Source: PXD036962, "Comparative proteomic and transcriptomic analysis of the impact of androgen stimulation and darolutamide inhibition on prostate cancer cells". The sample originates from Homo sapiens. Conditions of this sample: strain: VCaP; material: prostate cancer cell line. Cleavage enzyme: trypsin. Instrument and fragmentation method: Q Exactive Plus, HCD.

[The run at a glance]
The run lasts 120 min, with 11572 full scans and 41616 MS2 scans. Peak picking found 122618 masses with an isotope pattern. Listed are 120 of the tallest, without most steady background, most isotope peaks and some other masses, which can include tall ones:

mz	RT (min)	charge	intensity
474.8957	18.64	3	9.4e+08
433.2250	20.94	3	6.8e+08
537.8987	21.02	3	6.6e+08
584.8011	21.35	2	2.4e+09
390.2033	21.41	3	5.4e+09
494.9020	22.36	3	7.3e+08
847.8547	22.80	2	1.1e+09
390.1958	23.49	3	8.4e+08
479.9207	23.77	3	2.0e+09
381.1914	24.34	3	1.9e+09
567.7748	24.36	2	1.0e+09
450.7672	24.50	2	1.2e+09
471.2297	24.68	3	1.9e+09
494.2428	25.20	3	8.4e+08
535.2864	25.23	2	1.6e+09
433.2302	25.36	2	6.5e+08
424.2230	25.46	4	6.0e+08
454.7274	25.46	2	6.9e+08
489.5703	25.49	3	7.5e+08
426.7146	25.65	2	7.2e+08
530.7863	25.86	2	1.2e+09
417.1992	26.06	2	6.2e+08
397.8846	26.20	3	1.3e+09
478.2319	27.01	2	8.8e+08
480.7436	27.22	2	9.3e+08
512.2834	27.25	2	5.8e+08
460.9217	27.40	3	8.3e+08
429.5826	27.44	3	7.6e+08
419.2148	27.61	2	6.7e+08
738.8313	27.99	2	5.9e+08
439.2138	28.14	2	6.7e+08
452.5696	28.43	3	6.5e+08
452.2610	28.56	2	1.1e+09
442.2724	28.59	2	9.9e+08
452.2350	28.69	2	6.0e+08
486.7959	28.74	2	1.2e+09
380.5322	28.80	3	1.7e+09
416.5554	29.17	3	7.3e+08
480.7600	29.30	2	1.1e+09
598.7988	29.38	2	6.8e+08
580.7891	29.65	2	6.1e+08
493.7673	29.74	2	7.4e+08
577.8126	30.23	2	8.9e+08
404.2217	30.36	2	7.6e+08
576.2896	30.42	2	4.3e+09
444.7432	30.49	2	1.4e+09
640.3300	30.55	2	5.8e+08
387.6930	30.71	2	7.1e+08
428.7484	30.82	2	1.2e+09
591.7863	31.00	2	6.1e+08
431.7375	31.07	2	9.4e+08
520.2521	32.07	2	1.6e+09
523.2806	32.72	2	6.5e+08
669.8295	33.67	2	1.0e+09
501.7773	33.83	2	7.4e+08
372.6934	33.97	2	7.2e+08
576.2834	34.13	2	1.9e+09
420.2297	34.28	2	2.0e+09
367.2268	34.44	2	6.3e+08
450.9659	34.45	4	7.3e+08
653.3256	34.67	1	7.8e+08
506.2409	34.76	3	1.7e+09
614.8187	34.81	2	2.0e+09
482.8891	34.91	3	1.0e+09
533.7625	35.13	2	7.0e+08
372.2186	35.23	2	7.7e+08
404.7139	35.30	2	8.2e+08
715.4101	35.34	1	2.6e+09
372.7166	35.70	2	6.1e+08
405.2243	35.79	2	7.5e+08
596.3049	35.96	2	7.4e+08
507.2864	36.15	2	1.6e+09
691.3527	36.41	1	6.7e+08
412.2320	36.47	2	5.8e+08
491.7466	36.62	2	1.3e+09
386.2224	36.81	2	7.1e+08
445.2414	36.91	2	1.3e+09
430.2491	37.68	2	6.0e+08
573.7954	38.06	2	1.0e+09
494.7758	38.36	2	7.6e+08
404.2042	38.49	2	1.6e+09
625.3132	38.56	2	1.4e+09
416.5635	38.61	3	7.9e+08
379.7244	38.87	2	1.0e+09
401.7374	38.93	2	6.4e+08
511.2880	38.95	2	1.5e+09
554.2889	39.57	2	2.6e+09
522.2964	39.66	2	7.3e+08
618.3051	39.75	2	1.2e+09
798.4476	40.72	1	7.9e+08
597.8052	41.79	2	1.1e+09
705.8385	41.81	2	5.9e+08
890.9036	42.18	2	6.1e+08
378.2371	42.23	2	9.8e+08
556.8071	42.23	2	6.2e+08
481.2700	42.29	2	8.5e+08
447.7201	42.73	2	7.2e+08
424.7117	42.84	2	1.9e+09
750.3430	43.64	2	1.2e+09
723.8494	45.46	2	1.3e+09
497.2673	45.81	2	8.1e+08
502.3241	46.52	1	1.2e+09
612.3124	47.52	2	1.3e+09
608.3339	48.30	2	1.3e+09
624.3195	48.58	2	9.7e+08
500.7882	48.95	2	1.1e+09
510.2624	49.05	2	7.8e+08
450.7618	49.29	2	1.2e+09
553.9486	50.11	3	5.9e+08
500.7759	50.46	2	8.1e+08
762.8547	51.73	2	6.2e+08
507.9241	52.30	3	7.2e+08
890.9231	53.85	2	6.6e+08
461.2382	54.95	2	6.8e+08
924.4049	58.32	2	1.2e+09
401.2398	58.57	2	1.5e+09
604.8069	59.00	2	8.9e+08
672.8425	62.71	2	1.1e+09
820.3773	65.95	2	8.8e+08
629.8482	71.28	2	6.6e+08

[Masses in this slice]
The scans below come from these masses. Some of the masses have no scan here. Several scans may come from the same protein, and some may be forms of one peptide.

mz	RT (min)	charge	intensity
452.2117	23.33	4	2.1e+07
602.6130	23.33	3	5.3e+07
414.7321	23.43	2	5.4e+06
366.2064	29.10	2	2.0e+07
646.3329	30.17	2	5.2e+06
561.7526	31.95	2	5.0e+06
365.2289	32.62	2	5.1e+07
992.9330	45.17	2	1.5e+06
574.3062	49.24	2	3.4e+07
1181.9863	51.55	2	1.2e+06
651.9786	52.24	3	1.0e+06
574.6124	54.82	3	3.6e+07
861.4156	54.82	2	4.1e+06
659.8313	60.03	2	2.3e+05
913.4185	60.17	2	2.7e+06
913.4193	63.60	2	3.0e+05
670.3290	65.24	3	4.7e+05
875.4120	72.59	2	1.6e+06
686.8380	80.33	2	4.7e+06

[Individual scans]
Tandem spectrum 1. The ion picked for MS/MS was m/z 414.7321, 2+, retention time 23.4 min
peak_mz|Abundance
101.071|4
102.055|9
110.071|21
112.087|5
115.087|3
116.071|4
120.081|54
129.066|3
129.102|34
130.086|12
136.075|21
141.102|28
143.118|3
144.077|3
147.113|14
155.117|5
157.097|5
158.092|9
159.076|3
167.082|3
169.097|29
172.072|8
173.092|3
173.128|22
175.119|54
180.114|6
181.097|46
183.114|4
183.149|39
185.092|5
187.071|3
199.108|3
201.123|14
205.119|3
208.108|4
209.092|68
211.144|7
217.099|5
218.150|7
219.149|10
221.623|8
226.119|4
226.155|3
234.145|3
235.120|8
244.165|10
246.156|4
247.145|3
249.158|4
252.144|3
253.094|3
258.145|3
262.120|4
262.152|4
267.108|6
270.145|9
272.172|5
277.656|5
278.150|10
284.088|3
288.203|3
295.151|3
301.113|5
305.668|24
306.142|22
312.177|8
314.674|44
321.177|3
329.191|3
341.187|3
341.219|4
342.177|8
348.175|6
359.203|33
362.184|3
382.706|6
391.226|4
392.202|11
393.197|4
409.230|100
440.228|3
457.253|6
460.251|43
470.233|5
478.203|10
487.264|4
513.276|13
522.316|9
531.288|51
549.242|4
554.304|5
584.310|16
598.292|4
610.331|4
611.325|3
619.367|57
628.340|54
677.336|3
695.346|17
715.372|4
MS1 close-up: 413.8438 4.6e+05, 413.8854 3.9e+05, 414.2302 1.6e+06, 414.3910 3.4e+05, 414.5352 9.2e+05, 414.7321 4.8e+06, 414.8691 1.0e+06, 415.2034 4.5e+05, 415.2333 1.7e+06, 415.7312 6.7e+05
Assigned peaks: y1 +R at 175.119 | y2 +S at 262.152 | y3 +P at 359.203 | y4 +T at 460.251 | y5 +A at 531.288 | y6 +P at 628.340 | y6²⁺ at 314.674 | y7 +S at 715.372 | b2 +LS at 201.123 | y1-NH3 at 158.092 | y3-NH3 at 342.177 | y4-H2O²⁺ at 221.623 | y5-H2O at 513.276 | y6-H2O at 610.331 | y6-H2O²⁺ at 305.668 | b2-H2O at 183.114 | a2 at 173.128 | PAT internal at 270.145 | imm. R-NH3 at 112.087
Proposed peptides: {"LSPATPSR": 0.99}

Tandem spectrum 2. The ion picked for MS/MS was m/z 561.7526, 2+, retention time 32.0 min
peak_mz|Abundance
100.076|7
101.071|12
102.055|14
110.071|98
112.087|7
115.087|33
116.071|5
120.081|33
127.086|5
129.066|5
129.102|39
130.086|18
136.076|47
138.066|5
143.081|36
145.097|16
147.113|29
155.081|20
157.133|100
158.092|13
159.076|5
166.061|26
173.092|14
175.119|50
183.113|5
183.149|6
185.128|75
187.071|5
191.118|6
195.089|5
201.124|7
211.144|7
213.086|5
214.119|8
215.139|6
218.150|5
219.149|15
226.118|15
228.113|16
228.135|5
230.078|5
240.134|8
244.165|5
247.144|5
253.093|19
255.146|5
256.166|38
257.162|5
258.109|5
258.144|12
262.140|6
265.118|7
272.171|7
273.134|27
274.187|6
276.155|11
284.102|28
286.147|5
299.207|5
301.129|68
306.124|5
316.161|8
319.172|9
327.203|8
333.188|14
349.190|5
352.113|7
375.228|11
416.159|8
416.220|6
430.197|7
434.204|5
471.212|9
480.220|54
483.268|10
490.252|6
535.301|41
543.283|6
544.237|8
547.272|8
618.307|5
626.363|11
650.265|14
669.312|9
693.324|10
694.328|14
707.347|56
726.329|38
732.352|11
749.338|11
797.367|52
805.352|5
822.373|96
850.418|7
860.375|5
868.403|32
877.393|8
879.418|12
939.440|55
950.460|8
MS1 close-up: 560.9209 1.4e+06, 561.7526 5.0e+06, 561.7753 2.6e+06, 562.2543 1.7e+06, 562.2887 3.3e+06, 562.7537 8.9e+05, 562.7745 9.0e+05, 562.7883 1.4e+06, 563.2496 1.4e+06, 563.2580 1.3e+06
Assigned peaks: y1 +R at 175.119 | y2 +V at 274.187 | y4 +FN at 535.301 | y6 +GD at 707.347 | y7 +D at 822.373 | y8²⁺ +H at 480.220 | b2 +YH at 301.129 | b3 +D at 416.159 | y1-NH3 at 158.092 | y2-NH3 at 257.162 | y7-NH3 at 805.352 | y8-H2O²⁺ at 471.212 | a2 at 273.134 | imm. H at 110.071 | imm. R-NH3 at 112.087 | imm. F at 120.081 | imm. Y at 136.076
Proposed peptides: {"YHDGDFNVR": 0.99}

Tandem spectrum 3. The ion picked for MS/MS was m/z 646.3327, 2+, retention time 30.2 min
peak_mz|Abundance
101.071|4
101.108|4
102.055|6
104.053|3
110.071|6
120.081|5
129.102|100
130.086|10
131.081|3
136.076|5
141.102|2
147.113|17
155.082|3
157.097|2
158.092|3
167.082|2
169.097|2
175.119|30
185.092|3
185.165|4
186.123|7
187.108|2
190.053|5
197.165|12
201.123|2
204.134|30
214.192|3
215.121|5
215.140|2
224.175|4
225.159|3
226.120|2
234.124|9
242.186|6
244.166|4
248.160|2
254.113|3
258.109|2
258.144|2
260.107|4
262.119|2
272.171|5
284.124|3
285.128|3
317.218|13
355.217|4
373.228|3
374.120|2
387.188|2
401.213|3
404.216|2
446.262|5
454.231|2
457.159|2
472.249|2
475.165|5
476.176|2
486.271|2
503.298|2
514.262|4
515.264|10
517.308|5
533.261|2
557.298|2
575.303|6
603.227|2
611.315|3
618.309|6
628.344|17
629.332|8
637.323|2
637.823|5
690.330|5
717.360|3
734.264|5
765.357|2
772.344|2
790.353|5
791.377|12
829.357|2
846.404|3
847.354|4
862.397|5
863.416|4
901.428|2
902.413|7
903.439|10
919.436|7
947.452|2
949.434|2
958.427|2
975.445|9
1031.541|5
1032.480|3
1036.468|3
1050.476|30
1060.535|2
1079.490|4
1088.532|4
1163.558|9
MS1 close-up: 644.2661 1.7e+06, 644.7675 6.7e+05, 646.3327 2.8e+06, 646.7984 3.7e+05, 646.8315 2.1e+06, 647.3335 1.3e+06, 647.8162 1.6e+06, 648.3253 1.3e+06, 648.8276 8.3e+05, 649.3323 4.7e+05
Assigned peaks: y1 +K at 147.113 | y2 +G at 204.134 | y3 +I at 317.218 | y4 +E at 446.262 | y5 +E at 575.303 | y6 +D at 690.330 | y7 +T at 791.377 | y8 +Q at 919.436 | y9 +M at 1050.476 | y10 +I at 1163.558 | b2 +KI at 242.186 | b3 +M at 373.228 | b6 +QTD at 717.360 | b7 +E at 846.404 | b8 +E at 975.445 | b9 +I at 1088.532 | y1-H2O at 129.102 | y1-NH3 at 130.086 | y2-H2O at 186.123 | y2-NH3 at 187.108 | y5-H2O at 557.298 | y7-H2O²⁺ at 387.188 | y8-H2O at 901.428 | y8-NH3 at 902.413 | b2-H2O at 224.175 | b2-NH3 at 225.159 | b3-H2O at 355.217 | a1 at 101.108 | a2 at 214.192 | a8 at 947.452 | a9 at 1060.535 | precursor-H2O²⁺ at 637.323 | precursor-NH3²⁺ at 637.823 | DEE internal at 374.120 | TDEE internal at 475.165 | imm. Q at 101.071 | imm. E at 102.055 | imm. M at 104.053
Proposed peptides: {"KIMQTDEEIGK": 0.99}

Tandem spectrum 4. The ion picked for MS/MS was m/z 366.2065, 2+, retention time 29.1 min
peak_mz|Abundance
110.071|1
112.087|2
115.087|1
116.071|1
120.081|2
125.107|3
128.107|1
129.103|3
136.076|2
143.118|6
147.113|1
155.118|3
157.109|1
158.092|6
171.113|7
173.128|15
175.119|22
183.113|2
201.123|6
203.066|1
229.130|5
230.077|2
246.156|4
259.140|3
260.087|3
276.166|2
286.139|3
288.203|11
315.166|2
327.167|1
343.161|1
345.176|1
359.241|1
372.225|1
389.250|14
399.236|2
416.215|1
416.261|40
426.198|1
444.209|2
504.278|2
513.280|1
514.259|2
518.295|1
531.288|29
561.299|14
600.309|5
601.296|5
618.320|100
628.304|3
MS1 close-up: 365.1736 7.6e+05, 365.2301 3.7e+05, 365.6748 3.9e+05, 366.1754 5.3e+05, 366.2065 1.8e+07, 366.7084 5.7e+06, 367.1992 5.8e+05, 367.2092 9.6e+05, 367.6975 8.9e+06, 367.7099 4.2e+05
Assigned peaks: y1 +R at 175.119 | y2 +T at 276.166 | y3 +L at 389.250 | y4 +D at 504.278 | y5 +G at 561.299 | y6 +G at 618.320 | b2 +LG at 171.113 | b4 +GD at 343.161 | y1-H2O at 157.109 | y1-NH3 at 158.092 | y2-NH3 at 259.140 | y3-NH3 at 372.225 | y6-H2O at 600.309 | y6-NH3 at 601.296 | a2 at 143.118 | a4 at 315.166 | GGD internal at 230.077 | GDL internal at 286.139 | imm. R-NH3 at 112.087
Proposed peptides: {"LGGDLTR": 0.99}

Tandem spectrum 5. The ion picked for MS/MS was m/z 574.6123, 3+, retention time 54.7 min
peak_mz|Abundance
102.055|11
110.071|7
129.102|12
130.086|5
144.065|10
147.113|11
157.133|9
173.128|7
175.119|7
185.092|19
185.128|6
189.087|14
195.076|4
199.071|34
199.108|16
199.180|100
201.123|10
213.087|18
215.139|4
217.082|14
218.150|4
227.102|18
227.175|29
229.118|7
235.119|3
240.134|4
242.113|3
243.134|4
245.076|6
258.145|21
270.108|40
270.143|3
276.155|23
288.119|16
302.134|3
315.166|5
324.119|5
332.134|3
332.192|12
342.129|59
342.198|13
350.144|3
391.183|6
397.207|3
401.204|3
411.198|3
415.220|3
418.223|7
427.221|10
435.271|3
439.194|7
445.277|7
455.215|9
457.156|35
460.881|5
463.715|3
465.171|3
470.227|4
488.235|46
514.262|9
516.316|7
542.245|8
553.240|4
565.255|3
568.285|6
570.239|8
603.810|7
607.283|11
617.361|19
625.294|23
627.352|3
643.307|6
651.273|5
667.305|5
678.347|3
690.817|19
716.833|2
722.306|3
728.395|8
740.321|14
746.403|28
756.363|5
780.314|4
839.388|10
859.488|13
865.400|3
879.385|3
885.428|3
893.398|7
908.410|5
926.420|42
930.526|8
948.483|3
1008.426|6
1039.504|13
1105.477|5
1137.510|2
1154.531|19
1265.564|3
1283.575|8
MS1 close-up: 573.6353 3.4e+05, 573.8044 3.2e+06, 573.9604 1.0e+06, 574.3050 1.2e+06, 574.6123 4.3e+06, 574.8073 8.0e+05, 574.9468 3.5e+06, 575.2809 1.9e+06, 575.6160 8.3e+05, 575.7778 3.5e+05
Assigned peaks: y1 +K at 147.113 | y2 +E at 276.155 | y3 +D at 391.183 | y4 +P at 488.235 | y5 +H at 625.294 | y6 +D at 740.321 | y7 +V at 839.388 | y8 +S at 926.420 | y8²⁺ at 463.715 | y9 +I at 1039.504 | y10 +D at 1154.531 | y11 +E at 1283.575 | y12²⁺ +P at 690.817 | y12³⁺ at 460.881 | b2 +LL at 227.175 | y1-H2O at 129.102 | y1-NH3 at 130.086 | y2-H2O at 258.145 | y4-H2O at 470.227 | y5-H2O at 607.283 | y6-H2O at 722.306 | y8-H2O at 908.410 | y10-NH3 at 1137.510 | y11-H2O at 1265.564 | a2 at 199.180 | SVD internal at 302.134 | DPE-H2O internal at 324.119 | DPE internal at 342.129 | DHP internal at 350.144 | DISV internal at 415.220 | SVDH internal at 439.194 | LDPE internal at 455.215 | DPED internal at 457.156 | DHPD internal at 465.171 | PEDIS internal at 542.245 | imm. E at 102.055 | imm. H at 110.071
Proposed peptides: {"LLDPEDISVDHPDEK": 0.99}

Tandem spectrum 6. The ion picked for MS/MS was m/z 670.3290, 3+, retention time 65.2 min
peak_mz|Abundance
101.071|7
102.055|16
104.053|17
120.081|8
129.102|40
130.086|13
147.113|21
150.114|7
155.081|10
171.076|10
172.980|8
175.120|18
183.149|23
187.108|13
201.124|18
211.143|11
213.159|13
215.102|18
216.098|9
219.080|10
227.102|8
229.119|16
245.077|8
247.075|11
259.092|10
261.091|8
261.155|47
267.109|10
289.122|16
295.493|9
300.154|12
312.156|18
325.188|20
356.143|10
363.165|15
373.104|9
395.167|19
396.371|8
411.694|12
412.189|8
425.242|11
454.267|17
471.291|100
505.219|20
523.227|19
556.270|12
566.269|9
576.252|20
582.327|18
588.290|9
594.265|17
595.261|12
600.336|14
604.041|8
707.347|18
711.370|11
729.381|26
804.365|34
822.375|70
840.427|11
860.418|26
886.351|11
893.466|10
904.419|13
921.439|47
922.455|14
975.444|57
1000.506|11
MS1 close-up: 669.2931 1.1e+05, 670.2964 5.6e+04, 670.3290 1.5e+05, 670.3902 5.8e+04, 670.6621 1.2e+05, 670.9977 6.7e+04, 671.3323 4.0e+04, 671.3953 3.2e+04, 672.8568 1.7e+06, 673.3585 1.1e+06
Assigned peaks: y1 +K at 147.113 | y2 +N at 261.155 | y4 +PI at 471.291 | y5 +E at 600.336 | y6 +E at 729.381 | y7 +M at 860.418 | y8 +D at 975.444 | b2 +EH at 267.109 | b3 +Q at 395.167 | b4 +Q at 523.227 | b5 +A at 594.265 | b6 +L at 707.347 | b7 +D at 822.375 | b7²⁺ at 411.694 | b8 +V at 921.439 | y1-H2O at 129.102 | y1-NH3 at 130.086 | y4-NH3 at 454.267 | y5-H2O at 582.327 | y6-H2O at 711.370 | b4-H2O at 505.219 | b5-H2O at 576.252 | b5-NH3²⁺ at 289.122 | b7-H2O at 804.365 | b8-NH3 at 904.419 | b10-H2O²⁺ at 566.269 | a1 at 102.055 | PI-CO internal at 183.149 | DV-CO internal at 187.108 | LD-CO internal at 201.124 | PI internal at 211.143 | VL internal at 213.159 | DV internal at 215.102 | DM-CO internal at 219.080 | EP internal at 227.102 | LD internal at 229.119 | DM internal at 247.075 | EE internal at 259.092 | ME internal at 261.091 | ALD internal at 300.154 | PIN internal at 325.188 | EEP internal at 356.143 | imm. Q at 101.071 | imm. M at 104.053
Proposed peptides: {"EHQQALDVLDMEEPINK": 0.99}

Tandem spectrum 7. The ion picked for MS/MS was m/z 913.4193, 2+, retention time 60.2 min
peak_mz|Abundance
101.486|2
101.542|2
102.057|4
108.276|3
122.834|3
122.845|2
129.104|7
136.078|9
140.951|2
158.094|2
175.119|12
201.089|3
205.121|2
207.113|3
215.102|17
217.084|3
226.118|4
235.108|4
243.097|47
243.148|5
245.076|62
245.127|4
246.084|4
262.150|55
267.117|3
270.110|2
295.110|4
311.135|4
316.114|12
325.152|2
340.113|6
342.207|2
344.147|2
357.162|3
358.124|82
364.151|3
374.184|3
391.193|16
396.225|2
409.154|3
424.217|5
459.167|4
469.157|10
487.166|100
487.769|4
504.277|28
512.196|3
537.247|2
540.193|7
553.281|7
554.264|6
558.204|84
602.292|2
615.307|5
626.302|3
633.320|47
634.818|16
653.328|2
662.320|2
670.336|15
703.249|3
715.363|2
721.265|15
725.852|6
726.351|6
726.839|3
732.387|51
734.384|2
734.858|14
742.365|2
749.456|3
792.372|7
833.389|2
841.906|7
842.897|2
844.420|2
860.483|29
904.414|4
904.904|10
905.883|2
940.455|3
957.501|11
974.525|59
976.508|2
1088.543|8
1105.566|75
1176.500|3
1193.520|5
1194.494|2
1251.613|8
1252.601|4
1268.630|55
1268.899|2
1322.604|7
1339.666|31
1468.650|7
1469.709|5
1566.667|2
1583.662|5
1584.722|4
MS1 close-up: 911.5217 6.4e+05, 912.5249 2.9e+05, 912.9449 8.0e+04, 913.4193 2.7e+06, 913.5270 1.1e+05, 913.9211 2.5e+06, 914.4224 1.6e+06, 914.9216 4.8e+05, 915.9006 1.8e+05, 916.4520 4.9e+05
Assigned peaks: y1 +R at 175.119 | y2 +S at 262.150 | y3 +E at 391.193 | y4 +L at 504.277 | y5 +E at 633.320 | y6 +V at 732.387 | y7 +K at 860.483 | y8 +N at 974.525 | y8²⁺ at 487.769 | y9 +M at 1105.566 | y9²⁺ at 553.281 | y10 +Y at 1268.630 | y10²⁺ at 634.818 | y11 +A at 1339.666 | y11²⁺ at 670.336 | y12²⁺ +E at 734.858 | y13²⁺ +D at 792.372 | y14²⁺ +V at 841.906 | b2 +(+27.99)-DV at 243.097 | b3 +D at 358.124 | b4 +E at 487.166 | b5 +A at 558.204 | b6 +Y at 721.265 | b10 at 1193.520 | y1-NH3 at 158.094 | y2-NH3 at 245.127 | y5-H2O at 615.307 | y6-NH3 at 715.363 | y8-NH3 at 957.501 | y9-NH3 at 1088.543 | y10-NH3 at 1251.613 | y10-NH3²⁺ at 626.302 | y12-H2O²⁺ at 725.852 | y12-NH3²⁺ at 726.351 | y14-NH3²⁺ at 833.389 | b3-H2O at 340.113 | b4-H2O at 469.157 | b5-H2O at 540.193 | b6-H2O at 703.249 | a2 at 215.102 | precursor-H2O²⁺ at 904.414 | precursor-NH3²⁺ at 904.904 | AY-CO internal at 207.113 | ES internal at 217.084 | AY internal at 235.108 | DE internal at 245.076 | YM-CO internal at 267.117 | YM internal at 295.110 | DEA internal at 316.114 | VDE internal at 344.147 | EAY internal at 364.151 | MNK internal at 374.184 | YMN internal at 409.154 | YMNK internal at 537.247 | imm. Y at 136.078
Proposed peptides: {"(+27.99)-DVDEAYMNKVELESR": 0.90}

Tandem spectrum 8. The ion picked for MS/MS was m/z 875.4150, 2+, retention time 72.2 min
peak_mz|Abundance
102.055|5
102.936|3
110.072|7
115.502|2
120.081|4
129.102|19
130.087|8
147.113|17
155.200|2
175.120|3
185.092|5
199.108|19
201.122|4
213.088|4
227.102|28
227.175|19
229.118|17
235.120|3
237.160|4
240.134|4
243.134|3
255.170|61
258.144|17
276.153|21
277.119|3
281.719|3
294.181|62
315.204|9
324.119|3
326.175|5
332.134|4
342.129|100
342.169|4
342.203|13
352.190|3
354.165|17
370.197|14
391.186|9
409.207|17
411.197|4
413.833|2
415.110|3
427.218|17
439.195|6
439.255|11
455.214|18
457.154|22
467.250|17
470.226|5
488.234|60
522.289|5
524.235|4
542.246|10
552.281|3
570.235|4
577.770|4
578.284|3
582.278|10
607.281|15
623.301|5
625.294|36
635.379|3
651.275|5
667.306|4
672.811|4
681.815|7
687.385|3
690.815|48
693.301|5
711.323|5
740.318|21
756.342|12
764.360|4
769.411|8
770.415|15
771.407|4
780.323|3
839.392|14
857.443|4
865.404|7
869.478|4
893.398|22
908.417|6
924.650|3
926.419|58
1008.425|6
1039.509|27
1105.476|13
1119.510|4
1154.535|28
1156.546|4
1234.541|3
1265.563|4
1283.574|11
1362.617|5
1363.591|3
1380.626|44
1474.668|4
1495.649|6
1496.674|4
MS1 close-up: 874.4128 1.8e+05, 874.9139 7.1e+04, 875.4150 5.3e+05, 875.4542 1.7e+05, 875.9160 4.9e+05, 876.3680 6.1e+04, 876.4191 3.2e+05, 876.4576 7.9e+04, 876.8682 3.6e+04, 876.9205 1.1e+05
Compared with scan 5, this peptide measures about 28.00 Da heavier. Shared peaks include scan 5's y5, y6, y7, y8, y9, y10, y11 and y12²⁺. Moved by the same mass: that scan's b2 to 255.170.
Assigned peaks: y1 +K at 147.113 | y2 +E at 276.153 | y3 +D at 391.186 | y4 +P at 488.234 | y5 +H at 625.294 | y6 +D at 740.318 | y7 +V at 839.392 | y8 +S at 926.419 | y9 +I at 1039.509 | y10 +D at 1154.535 | y10²⁺ at 577.770 | y11 +E at 1283.574 | y12 +P at 1380.626 | y12²⁺ at 690.815 | y13 +D at 1495.649 | b2 +(+27.99)-LL at 255.170 | b3 +D at 370.197 | b4 +P at 467.250 | b6 +ED at 711.323 | b13 at 1474.668 | y1-H2O at 129.102 | y1-NH3 at 130.087 | y2-H2O at 258.144 | y4-H2O at 470.226 | y5-H2O at 607.281 | y7-H2O²⁺ at 411.197 | y8-H2O at 908.417 | y11-H2O at 1265.563 | y12-H2O at 1362.617 | y12-NH3 at 1363.591 | y12-H2O²⁺ at 681.815 | b2-H2O at 237.160 | b3-H2O at 352.190 | b5-H2O at 578.284 | b6-H2O at 693.301 | a2 at 227.175 | a3 at 342.203 | a4 at 439.255 | DP-CO internal at 185.092 | PE-CO internal at 199.108 | IS internal at 201.122 | DP internal at 213.088 | PE internal at 227.102 | LD internal at 229.118 | HP internal at 235.120 | DPE-H2O internal at 324.119 | DPE internal at 342.129 | SVDH internal at 439.195 | LDPE internal at 455.214 | DPED internal at 457.154 | PEDIS internal at 542.246 | imm. E at 102.055 | imm. H at 110.072
Proposed peptides: {"(+27.99)-LLDPEDISVDHPDEK": 0.85}

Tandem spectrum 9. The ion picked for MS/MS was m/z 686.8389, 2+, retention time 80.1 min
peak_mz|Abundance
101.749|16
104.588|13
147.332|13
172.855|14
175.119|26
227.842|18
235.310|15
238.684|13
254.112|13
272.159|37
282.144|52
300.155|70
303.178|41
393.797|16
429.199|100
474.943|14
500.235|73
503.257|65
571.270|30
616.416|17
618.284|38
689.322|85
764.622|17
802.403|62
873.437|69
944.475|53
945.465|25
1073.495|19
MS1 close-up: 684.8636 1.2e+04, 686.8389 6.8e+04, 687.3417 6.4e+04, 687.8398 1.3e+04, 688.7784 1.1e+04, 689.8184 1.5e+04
Assigned peaks: y1 +R at 175.119 | y2 +Q at 303.178 | y4 +AE at 503.257 | y5 +D at 618.284 | y6 +A at 689.322 | y7 +I at 802.403 | y8 +A at 873.437 | y9 +A at 944.475 | b3 +(+27.99)-ASL at 300.155 | b4 +E at 429.199 | b5 +A at 500.235 | b6 +A at 571.270 | b3-H2O at 282.144 | a3 at 272.159
Proposed peptides: {"(+27.99)-ASLEAAIADAEQR": 0.90}

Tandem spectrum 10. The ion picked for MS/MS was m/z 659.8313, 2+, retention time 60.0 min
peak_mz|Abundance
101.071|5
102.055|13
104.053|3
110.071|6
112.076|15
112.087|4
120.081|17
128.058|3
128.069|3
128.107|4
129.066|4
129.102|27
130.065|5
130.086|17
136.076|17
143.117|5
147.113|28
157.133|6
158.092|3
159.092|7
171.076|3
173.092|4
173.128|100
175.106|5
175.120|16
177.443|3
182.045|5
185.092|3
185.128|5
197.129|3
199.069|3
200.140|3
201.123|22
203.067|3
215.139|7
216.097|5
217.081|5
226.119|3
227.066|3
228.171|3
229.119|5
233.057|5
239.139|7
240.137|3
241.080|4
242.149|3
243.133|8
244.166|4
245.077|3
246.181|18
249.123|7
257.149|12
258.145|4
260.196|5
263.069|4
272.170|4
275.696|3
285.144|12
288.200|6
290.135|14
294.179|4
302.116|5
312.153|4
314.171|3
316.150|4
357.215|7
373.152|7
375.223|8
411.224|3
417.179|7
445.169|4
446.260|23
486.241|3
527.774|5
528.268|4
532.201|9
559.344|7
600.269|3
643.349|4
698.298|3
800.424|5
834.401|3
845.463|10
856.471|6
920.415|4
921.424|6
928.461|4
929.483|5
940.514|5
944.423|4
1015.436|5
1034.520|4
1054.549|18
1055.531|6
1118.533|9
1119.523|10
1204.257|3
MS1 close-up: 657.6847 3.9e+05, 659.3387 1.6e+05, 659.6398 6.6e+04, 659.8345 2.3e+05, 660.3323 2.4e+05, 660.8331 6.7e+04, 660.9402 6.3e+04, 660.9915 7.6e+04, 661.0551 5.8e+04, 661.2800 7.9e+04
Assigned peaks: y1 +K at 147.113 | y2 +V at 246.181 | y3 +E at 375.223 | y4 +A at 446.260 | y5 +I at 559.344 | y8 +D(-18.01)SI at 856.471 | y10 +DM(+15.99) at 1118.533 | b2 +SL at 201.123 | b3 +D at 316.150 | y1-H2O at 129.102 | y1-NH3 at 130.086 | y2-H2O at 228.171 | y3-H2O at 357.215 | a2 at 173.128 | IAE internal at 314.171 | D(-18.01)SII internal at 411.224 | imm. E at 102.055 | imm. M at 104.053
Proposed peptides: {"SLDM(+15.99)D(-18.01)SIIAEVK": 0.65, "SLDM(+15.99)DS(-18.01)IIAEVK": 0.20}

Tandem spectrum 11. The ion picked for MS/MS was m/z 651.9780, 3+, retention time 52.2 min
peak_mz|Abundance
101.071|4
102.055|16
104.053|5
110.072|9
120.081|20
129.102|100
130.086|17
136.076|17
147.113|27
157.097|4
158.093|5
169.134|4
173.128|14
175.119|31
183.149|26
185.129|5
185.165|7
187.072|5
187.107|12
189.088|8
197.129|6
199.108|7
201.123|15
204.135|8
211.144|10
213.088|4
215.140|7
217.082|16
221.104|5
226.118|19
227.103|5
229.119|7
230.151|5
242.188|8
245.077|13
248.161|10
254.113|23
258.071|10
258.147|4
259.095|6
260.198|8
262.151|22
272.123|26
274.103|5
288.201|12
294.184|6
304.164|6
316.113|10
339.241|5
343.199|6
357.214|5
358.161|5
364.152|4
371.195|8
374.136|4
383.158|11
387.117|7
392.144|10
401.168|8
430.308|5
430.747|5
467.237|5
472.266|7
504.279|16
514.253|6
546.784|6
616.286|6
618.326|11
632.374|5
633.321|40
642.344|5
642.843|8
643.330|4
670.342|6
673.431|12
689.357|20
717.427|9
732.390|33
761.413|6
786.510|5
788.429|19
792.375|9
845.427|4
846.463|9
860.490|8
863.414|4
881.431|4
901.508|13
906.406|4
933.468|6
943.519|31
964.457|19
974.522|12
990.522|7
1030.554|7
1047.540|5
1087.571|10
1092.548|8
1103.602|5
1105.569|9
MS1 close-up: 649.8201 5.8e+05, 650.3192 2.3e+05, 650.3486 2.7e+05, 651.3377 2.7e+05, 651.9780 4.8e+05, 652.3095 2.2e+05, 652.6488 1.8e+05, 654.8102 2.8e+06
Relative to scan 7, this peptide measures about 128.09 Da heavier. The peaks in common include that scan's y4, y5, y6, y7, y8, y9, y11²⁺ and y13²⁺. Moved by the same mass: that scan's b2 to 371.195 (b3 here).
Assigned peaks: y1 +R at 175.119 | y2 +S at 262.151 | y4 +LE at 504.279 | y5 +E at 633.321 | y6 +V at 732.390 | y7 +K at 860.490 | y7²⁺ at 430.747 | y8 +N at 974.522 | y9 +M at 1105.569 | y11²⁺ +AY at 670.342 | y13²⁺ +DE at 792.375 | b1 +(+27.99)-K at 157.097 | b2 +D at 272.123 | b3 +V at 371.195 | y1-NH3 at 158.093 | y5-NH3 at 616.286 | y9-H2O at 1087.571 | b2-H2O at 254.113 | a1 at 129.102 | a3 at 343.199 | DEA internal at 316.113 | KVE internal at 357.214 | EAY internal at 364.152 | imm. E at 102.055 | imm. M at 104.053 | imm. Y at 136.076
Proposed peptides: {"(+27.99)-KDVDEAYMNKVELESR": 0.65, "K(+27.99)DVDEAYMNKVELESR": 0.15}

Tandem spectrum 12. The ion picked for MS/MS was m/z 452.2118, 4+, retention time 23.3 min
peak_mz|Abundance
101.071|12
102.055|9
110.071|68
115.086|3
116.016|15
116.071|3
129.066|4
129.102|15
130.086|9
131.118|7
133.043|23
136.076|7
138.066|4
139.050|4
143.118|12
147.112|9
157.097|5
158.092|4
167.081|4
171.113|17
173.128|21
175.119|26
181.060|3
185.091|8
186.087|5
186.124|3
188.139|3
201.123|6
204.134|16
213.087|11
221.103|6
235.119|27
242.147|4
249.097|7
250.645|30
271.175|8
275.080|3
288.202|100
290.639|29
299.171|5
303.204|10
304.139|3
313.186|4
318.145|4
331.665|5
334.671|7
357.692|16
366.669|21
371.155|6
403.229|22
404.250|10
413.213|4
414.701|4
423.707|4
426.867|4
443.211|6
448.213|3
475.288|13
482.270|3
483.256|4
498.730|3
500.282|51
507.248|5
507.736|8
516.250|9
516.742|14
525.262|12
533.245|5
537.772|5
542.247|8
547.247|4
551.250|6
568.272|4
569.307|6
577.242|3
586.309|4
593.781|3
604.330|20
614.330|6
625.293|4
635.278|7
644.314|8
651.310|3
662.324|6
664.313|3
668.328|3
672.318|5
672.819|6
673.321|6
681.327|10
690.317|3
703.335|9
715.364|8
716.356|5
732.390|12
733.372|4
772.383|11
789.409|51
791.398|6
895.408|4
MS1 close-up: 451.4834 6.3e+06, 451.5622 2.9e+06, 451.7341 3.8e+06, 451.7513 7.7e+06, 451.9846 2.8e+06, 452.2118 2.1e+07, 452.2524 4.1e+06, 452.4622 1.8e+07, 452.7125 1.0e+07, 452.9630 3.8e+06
Assigned peaks: y1 +R at 175.119 | y2 +L at 288.202 | y3 +D at 403.229 | y4 +P at 500.282 | y4²⁺ at 250.645 | y5 +N at 614.330 | b2 +HP at 235.119 | b6 at 662.324 | b6²⁺ at 331.665 | b8²⁺ +PS at 423.707 | b10²⁺ +GE at 516.742 | y1-NH3 at 158.092 | y2-NH3 at 271.175 | y4-H2O at 482.270 | y4-NH3 at 483.256 | b3-H2O at 304.139 | b6-H2O at 644.314 | b8-H2O²⁺ at 414.701 | b9-H2O²⁺ at 443.211 | b10-H2O²⁺ at 507.736 | PSK internal at 313.186 | PSGE internal at 371.155 | imm. E at 102.055 | imm. H at 110.071 | imm. C(cam) at 133.043
Proposed peptides: {"HPSKPDPSGEC(+57.02)NPDLR": 0.99}
Looks chimeric with: LGQEATVGK (2+, m/z 451.75): y1 at 147.112 | b2 at 171.113 | y2 at 204.134 | b3 at 299.171 | y3 at 303.204 | y4 at 404.250 | y5 at 475.288 | y6 at 604.330 | y7 at 732.390 | y8 at 789.409

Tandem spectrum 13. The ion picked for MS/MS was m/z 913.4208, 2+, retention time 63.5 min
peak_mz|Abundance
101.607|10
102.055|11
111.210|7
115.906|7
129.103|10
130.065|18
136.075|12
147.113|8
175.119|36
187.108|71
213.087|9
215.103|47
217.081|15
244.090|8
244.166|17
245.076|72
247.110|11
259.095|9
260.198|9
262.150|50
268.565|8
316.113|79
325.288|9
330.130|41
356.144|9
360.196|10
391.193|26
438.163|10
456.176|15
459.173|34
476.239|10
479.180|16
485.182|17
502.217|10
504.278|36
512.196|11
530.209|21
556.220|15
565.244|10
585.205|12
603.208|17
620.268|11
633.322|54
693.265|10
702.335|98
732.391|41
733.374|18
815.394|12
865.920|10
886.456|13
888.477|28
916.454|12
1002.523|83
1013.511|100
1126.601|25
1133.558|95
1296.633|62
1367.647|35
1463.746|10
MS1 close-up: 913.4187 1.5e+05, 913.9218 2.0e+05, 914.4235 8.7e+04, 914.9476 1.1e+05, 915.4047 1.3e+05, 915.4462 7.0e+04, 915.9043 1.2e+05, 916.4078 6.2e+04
Same precursor as scan 7, but 3 min later. A modification may sit on another residue here, which would move the fragments between the two sites. Shared peaks include scan 7's y1, y2, y3, y4, y5 and y6.
Assigned peaks: y1 +R at 175.119 | y2 +S at 262.150 | y3 +E at 391.193 | y4 +L at 504.278 | y5 +E at 633.322 | y6 +V at 732.391 | y7 +K(+27.99) at 888.477 | y8 +N at 1002.523 | y9 +M at 1133.558 | y10 +Y at 1296.633 | y11 +A at 1367.647 | b2 +DV at 215.103 | b3 +D at 330.130 | b4 +E at 459.173 | b5 +A at 530.209 | b6 +Y at 693.265 | b5-H2O at 512.196 | a2 at 187.108 | a5 at 502.217 | ES internal at 217.081 | DE internal at 245.076 | DEA internal at 316.113 | DEAY internal at 479.180 | YMNK(+27.99) internal at 565.244 | imm. E at 102.055 | imm. Y at 136.075
Proposed peptides: {"DVDEAYMNK(+27.99)VELESR": 0.90}

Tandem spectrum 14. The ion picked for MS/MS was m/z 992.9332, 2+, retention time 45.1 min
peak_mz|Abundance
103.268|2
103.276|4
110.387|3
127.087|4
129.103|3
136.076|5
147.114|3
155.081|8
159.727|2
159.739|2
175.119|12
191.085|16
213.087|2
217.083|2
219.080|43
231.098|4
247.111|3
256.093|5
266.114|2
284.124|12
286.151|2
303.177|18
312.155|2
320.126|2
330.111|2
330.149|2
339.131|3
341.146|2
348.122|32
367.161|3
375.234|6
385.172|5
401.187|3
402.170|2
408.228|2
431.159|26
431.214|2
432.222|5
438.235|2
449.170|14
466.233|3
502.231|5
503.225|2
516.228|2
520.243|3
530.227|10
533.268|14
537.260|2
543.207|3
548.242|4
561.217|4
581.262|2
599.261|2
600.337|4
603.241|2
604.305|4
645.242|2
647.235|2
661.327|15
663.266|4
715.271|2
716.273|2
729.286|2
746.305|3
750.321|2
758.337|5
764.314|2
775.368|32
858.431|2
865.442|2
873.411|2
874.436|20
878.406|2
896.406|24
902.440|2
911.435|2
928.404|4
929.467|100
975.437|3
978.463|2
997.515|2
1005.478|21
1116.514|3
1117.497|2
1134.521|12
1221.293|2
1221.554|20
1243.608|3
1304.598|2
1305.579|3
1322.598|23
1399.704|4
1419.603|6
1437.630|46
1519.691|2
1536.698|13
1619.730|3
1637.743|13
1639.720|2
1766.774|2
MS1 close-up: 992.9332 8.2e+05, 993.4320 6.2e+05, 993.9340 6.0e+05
Assigned peaks: y1 +R at 175.119 | y2 +Q at 303.177 | y3 +E at 432.222 | y4 +T at 533.268 | y5 +A at 604.305 | y6 +G at 661.327 | y7 +N at 775.368 | y8 +V at 874.436 | y9 +M at 1005.478 | y10 +E at 1134.521 | y11 +S at 1221.554 | y12 +T at 1322.598 | y13 +D at 1437.630 | y14 +V at 1536.698 | y15 +T at 1637.743 | y16 +E at 1766.774 | b2 +M(+15.99)A at 219.080 | b3 +E at 348.122 | b4 +T at 449.170 | b5 +V at 548.242 | b6 +D at 663.266 | b7 +T at 764.314 | y2-NH3 at 286.151 | y7-NH3 at 758.337 | y10-H2O at 1116.514 | y10-NH3 at 1117.497 | y12-H2O at 1304.598 | y12-NH3 at 1305.579 | y15-H2O at 1619.730 | b2-CH4SO at 155.081 | b3-CH4SO at 284.124 | b3-H2O at 330.111 | b4-CH4SO at 385.172 | b4-H2O at 431.159 | b5-H2O at 530.227 | b7-H2O at 746.305 | a2 at 191.085 | a3 at 320.126 | a5 at 520.243 | ET-H2O internal at 213.087 | DT internal at 217.083 | ET internal at 231.098
Proposed peptides: {"M(+15.99)AETVDTSEMVNGATEQR": 0.99}

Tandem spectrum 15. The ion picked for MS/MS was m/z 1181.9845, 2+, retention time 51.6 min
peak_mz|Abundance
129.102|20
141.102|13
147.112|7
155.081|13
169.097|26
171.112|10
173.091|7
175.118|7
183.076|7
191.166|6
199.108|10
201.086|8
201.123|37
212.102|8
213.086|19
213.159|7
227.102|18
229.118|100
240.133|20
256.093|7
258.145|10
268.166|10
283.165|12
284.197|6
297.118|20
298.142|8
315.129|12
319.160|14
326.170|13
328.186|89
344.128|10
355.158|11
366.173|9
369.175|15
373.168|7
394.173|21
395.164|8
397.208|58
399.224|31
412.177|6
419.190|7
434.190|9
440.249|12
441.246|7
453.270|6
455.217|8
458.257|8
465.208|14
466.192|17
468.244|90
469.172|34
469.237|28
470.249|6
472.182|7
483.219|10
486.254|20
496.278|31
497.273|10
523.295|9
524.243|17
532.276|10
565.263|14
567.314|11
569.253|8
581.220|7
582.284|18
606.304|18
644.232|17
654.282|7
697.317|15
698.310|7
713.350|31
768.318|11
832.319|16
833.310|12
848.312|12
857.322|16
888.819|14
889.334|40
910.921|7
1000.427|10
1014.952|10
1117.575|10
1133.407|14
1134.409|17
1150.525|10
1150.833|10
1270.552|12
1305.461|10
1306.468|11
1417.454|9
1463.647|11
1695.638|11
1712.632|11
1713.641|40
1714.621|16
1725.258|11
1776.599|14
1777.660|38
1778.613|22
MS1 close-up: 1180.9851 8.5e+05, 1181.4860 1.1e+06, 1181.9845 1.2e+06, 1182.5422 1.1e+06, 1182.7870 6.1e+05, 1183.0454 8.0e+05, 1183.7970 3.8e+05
Assigned peaks: y1 +K at 147.112 | y3 +GD at 319.160 | y4 +D at 434.190 | y5 +M(+15.99) at 581.220 | y7 +NH at 832.319 | y10 +GED at 1133.407 | y12 +GD at 1305.461 | y16²⁺ at 888.819 | b2 +DL at 229.118 | b3 +V at 328.186 | b4 +A at 399.224 | b5 +S at 486.254 | y1-H2O at 129.102 | y6-CH4SO at 654.282 | y12-H2O²⁺ at 644.232 | y16-CH4SO at 1712.632 | b5-H2O at 468.244 | b6-H2O at 567.314 | a2 at 201.123 | a5 at 458.257 | VAS-H2O internal at 240.133 | VAS internal at 258.145 | LVA internal at 284.197 | PDM internal at 344.128 | PDMQ internal at 472.182 | y10 isotope at 1134.409 | y12 isotope at 1306.468 | y16-CH4SO isotope at 1713.641
Proposed peptides: {"DLVASVPDMQGDGEDNHM(+15.99)DGDK at M+2": 0.99}

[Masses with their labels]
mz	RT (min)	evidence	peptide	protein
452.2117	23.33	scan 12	HPSKPDPSGEC(+57.02)NPDLR	RBBP4
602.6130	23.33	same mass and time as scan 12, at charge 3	HPSKPDPSGEC(+57.02)NPDLR	RBBP4
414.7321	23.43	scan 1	LSPATPSR	MORC2
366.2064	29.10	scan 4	LGGDLTR	MORC2
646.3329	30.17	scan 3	KIMQTDEEIGK	DRAP1
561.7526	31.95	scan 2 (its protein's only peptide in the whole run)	YHDGDFNVR	TMEM184A (rests on one peptide)
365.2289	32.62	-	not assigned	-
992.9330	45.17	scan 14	M(+15.99)AETVDTSEMVNGATEQR	SPTBN1
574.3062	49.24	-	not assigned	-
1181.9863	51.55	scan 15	DLVASVPDMQGDGEDNHM(+15.99)DGDK at M+2	DRAP1
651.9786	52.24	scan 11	(+27.99)-KDVDEAYMNKVELESR (uncertain)	KRT8 (or a close relative), if the peptide is right
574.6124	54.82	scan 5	LLDPEDISVDHPDEK	SPTBN1
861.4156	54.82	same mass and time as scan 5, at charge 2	LLDPEDISVDHPDEK	SPTBN1
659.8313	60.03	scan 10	SLDM(+15.99)D(-18.01)SIIAEVK (site uncertain)	KRT8 (or a close relative)
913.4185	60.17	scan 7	(+27.99)-DVDEAYMNKVELESR	KRT8 (or a close relative)
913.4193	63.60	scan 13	DVDEAYMNK(+27.99)VELESR	KRT8 (or a close relative)
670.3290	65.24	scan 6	EHQQALDVLDMEEPINK	CDC16
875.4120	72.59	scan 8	(+27.99)-LLDPEDISVDHPDEK	SPTBN1
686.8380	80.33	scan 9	(+27.99)-ASLEAAIADAEQR	KRT8 (or a close relative)

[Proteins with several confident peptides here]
- Scans 1 and 4: 2 peptides of ATPase MORC2 (MORC2, Q9Y6X9). These scans cover residues 320-326 and 729-736 of its 1032 residues.
- Scans 3 and 15: 2 peptides of Dr1-associated corepressor (DRAP1, Q14919). These scans cover residues 19-29 and 85-106 of its 205 residues.
- Scans 5, 8 and 14: 2 peptides of Spectrin beta chain, non-erythrocytic 1 (SPTBN1, Q01082). These scans cover residues 250-264 and 2141-2158 of its 2364 residues.
- Scans 7, 9, 10 and 13: 3 peptides of Keratin, type II cytoskeletal 8 (KRT8, P05787). These scans cover residues 199-213, 253-264 and 329-341 of its 483 residues. Scan 11 may belong here too.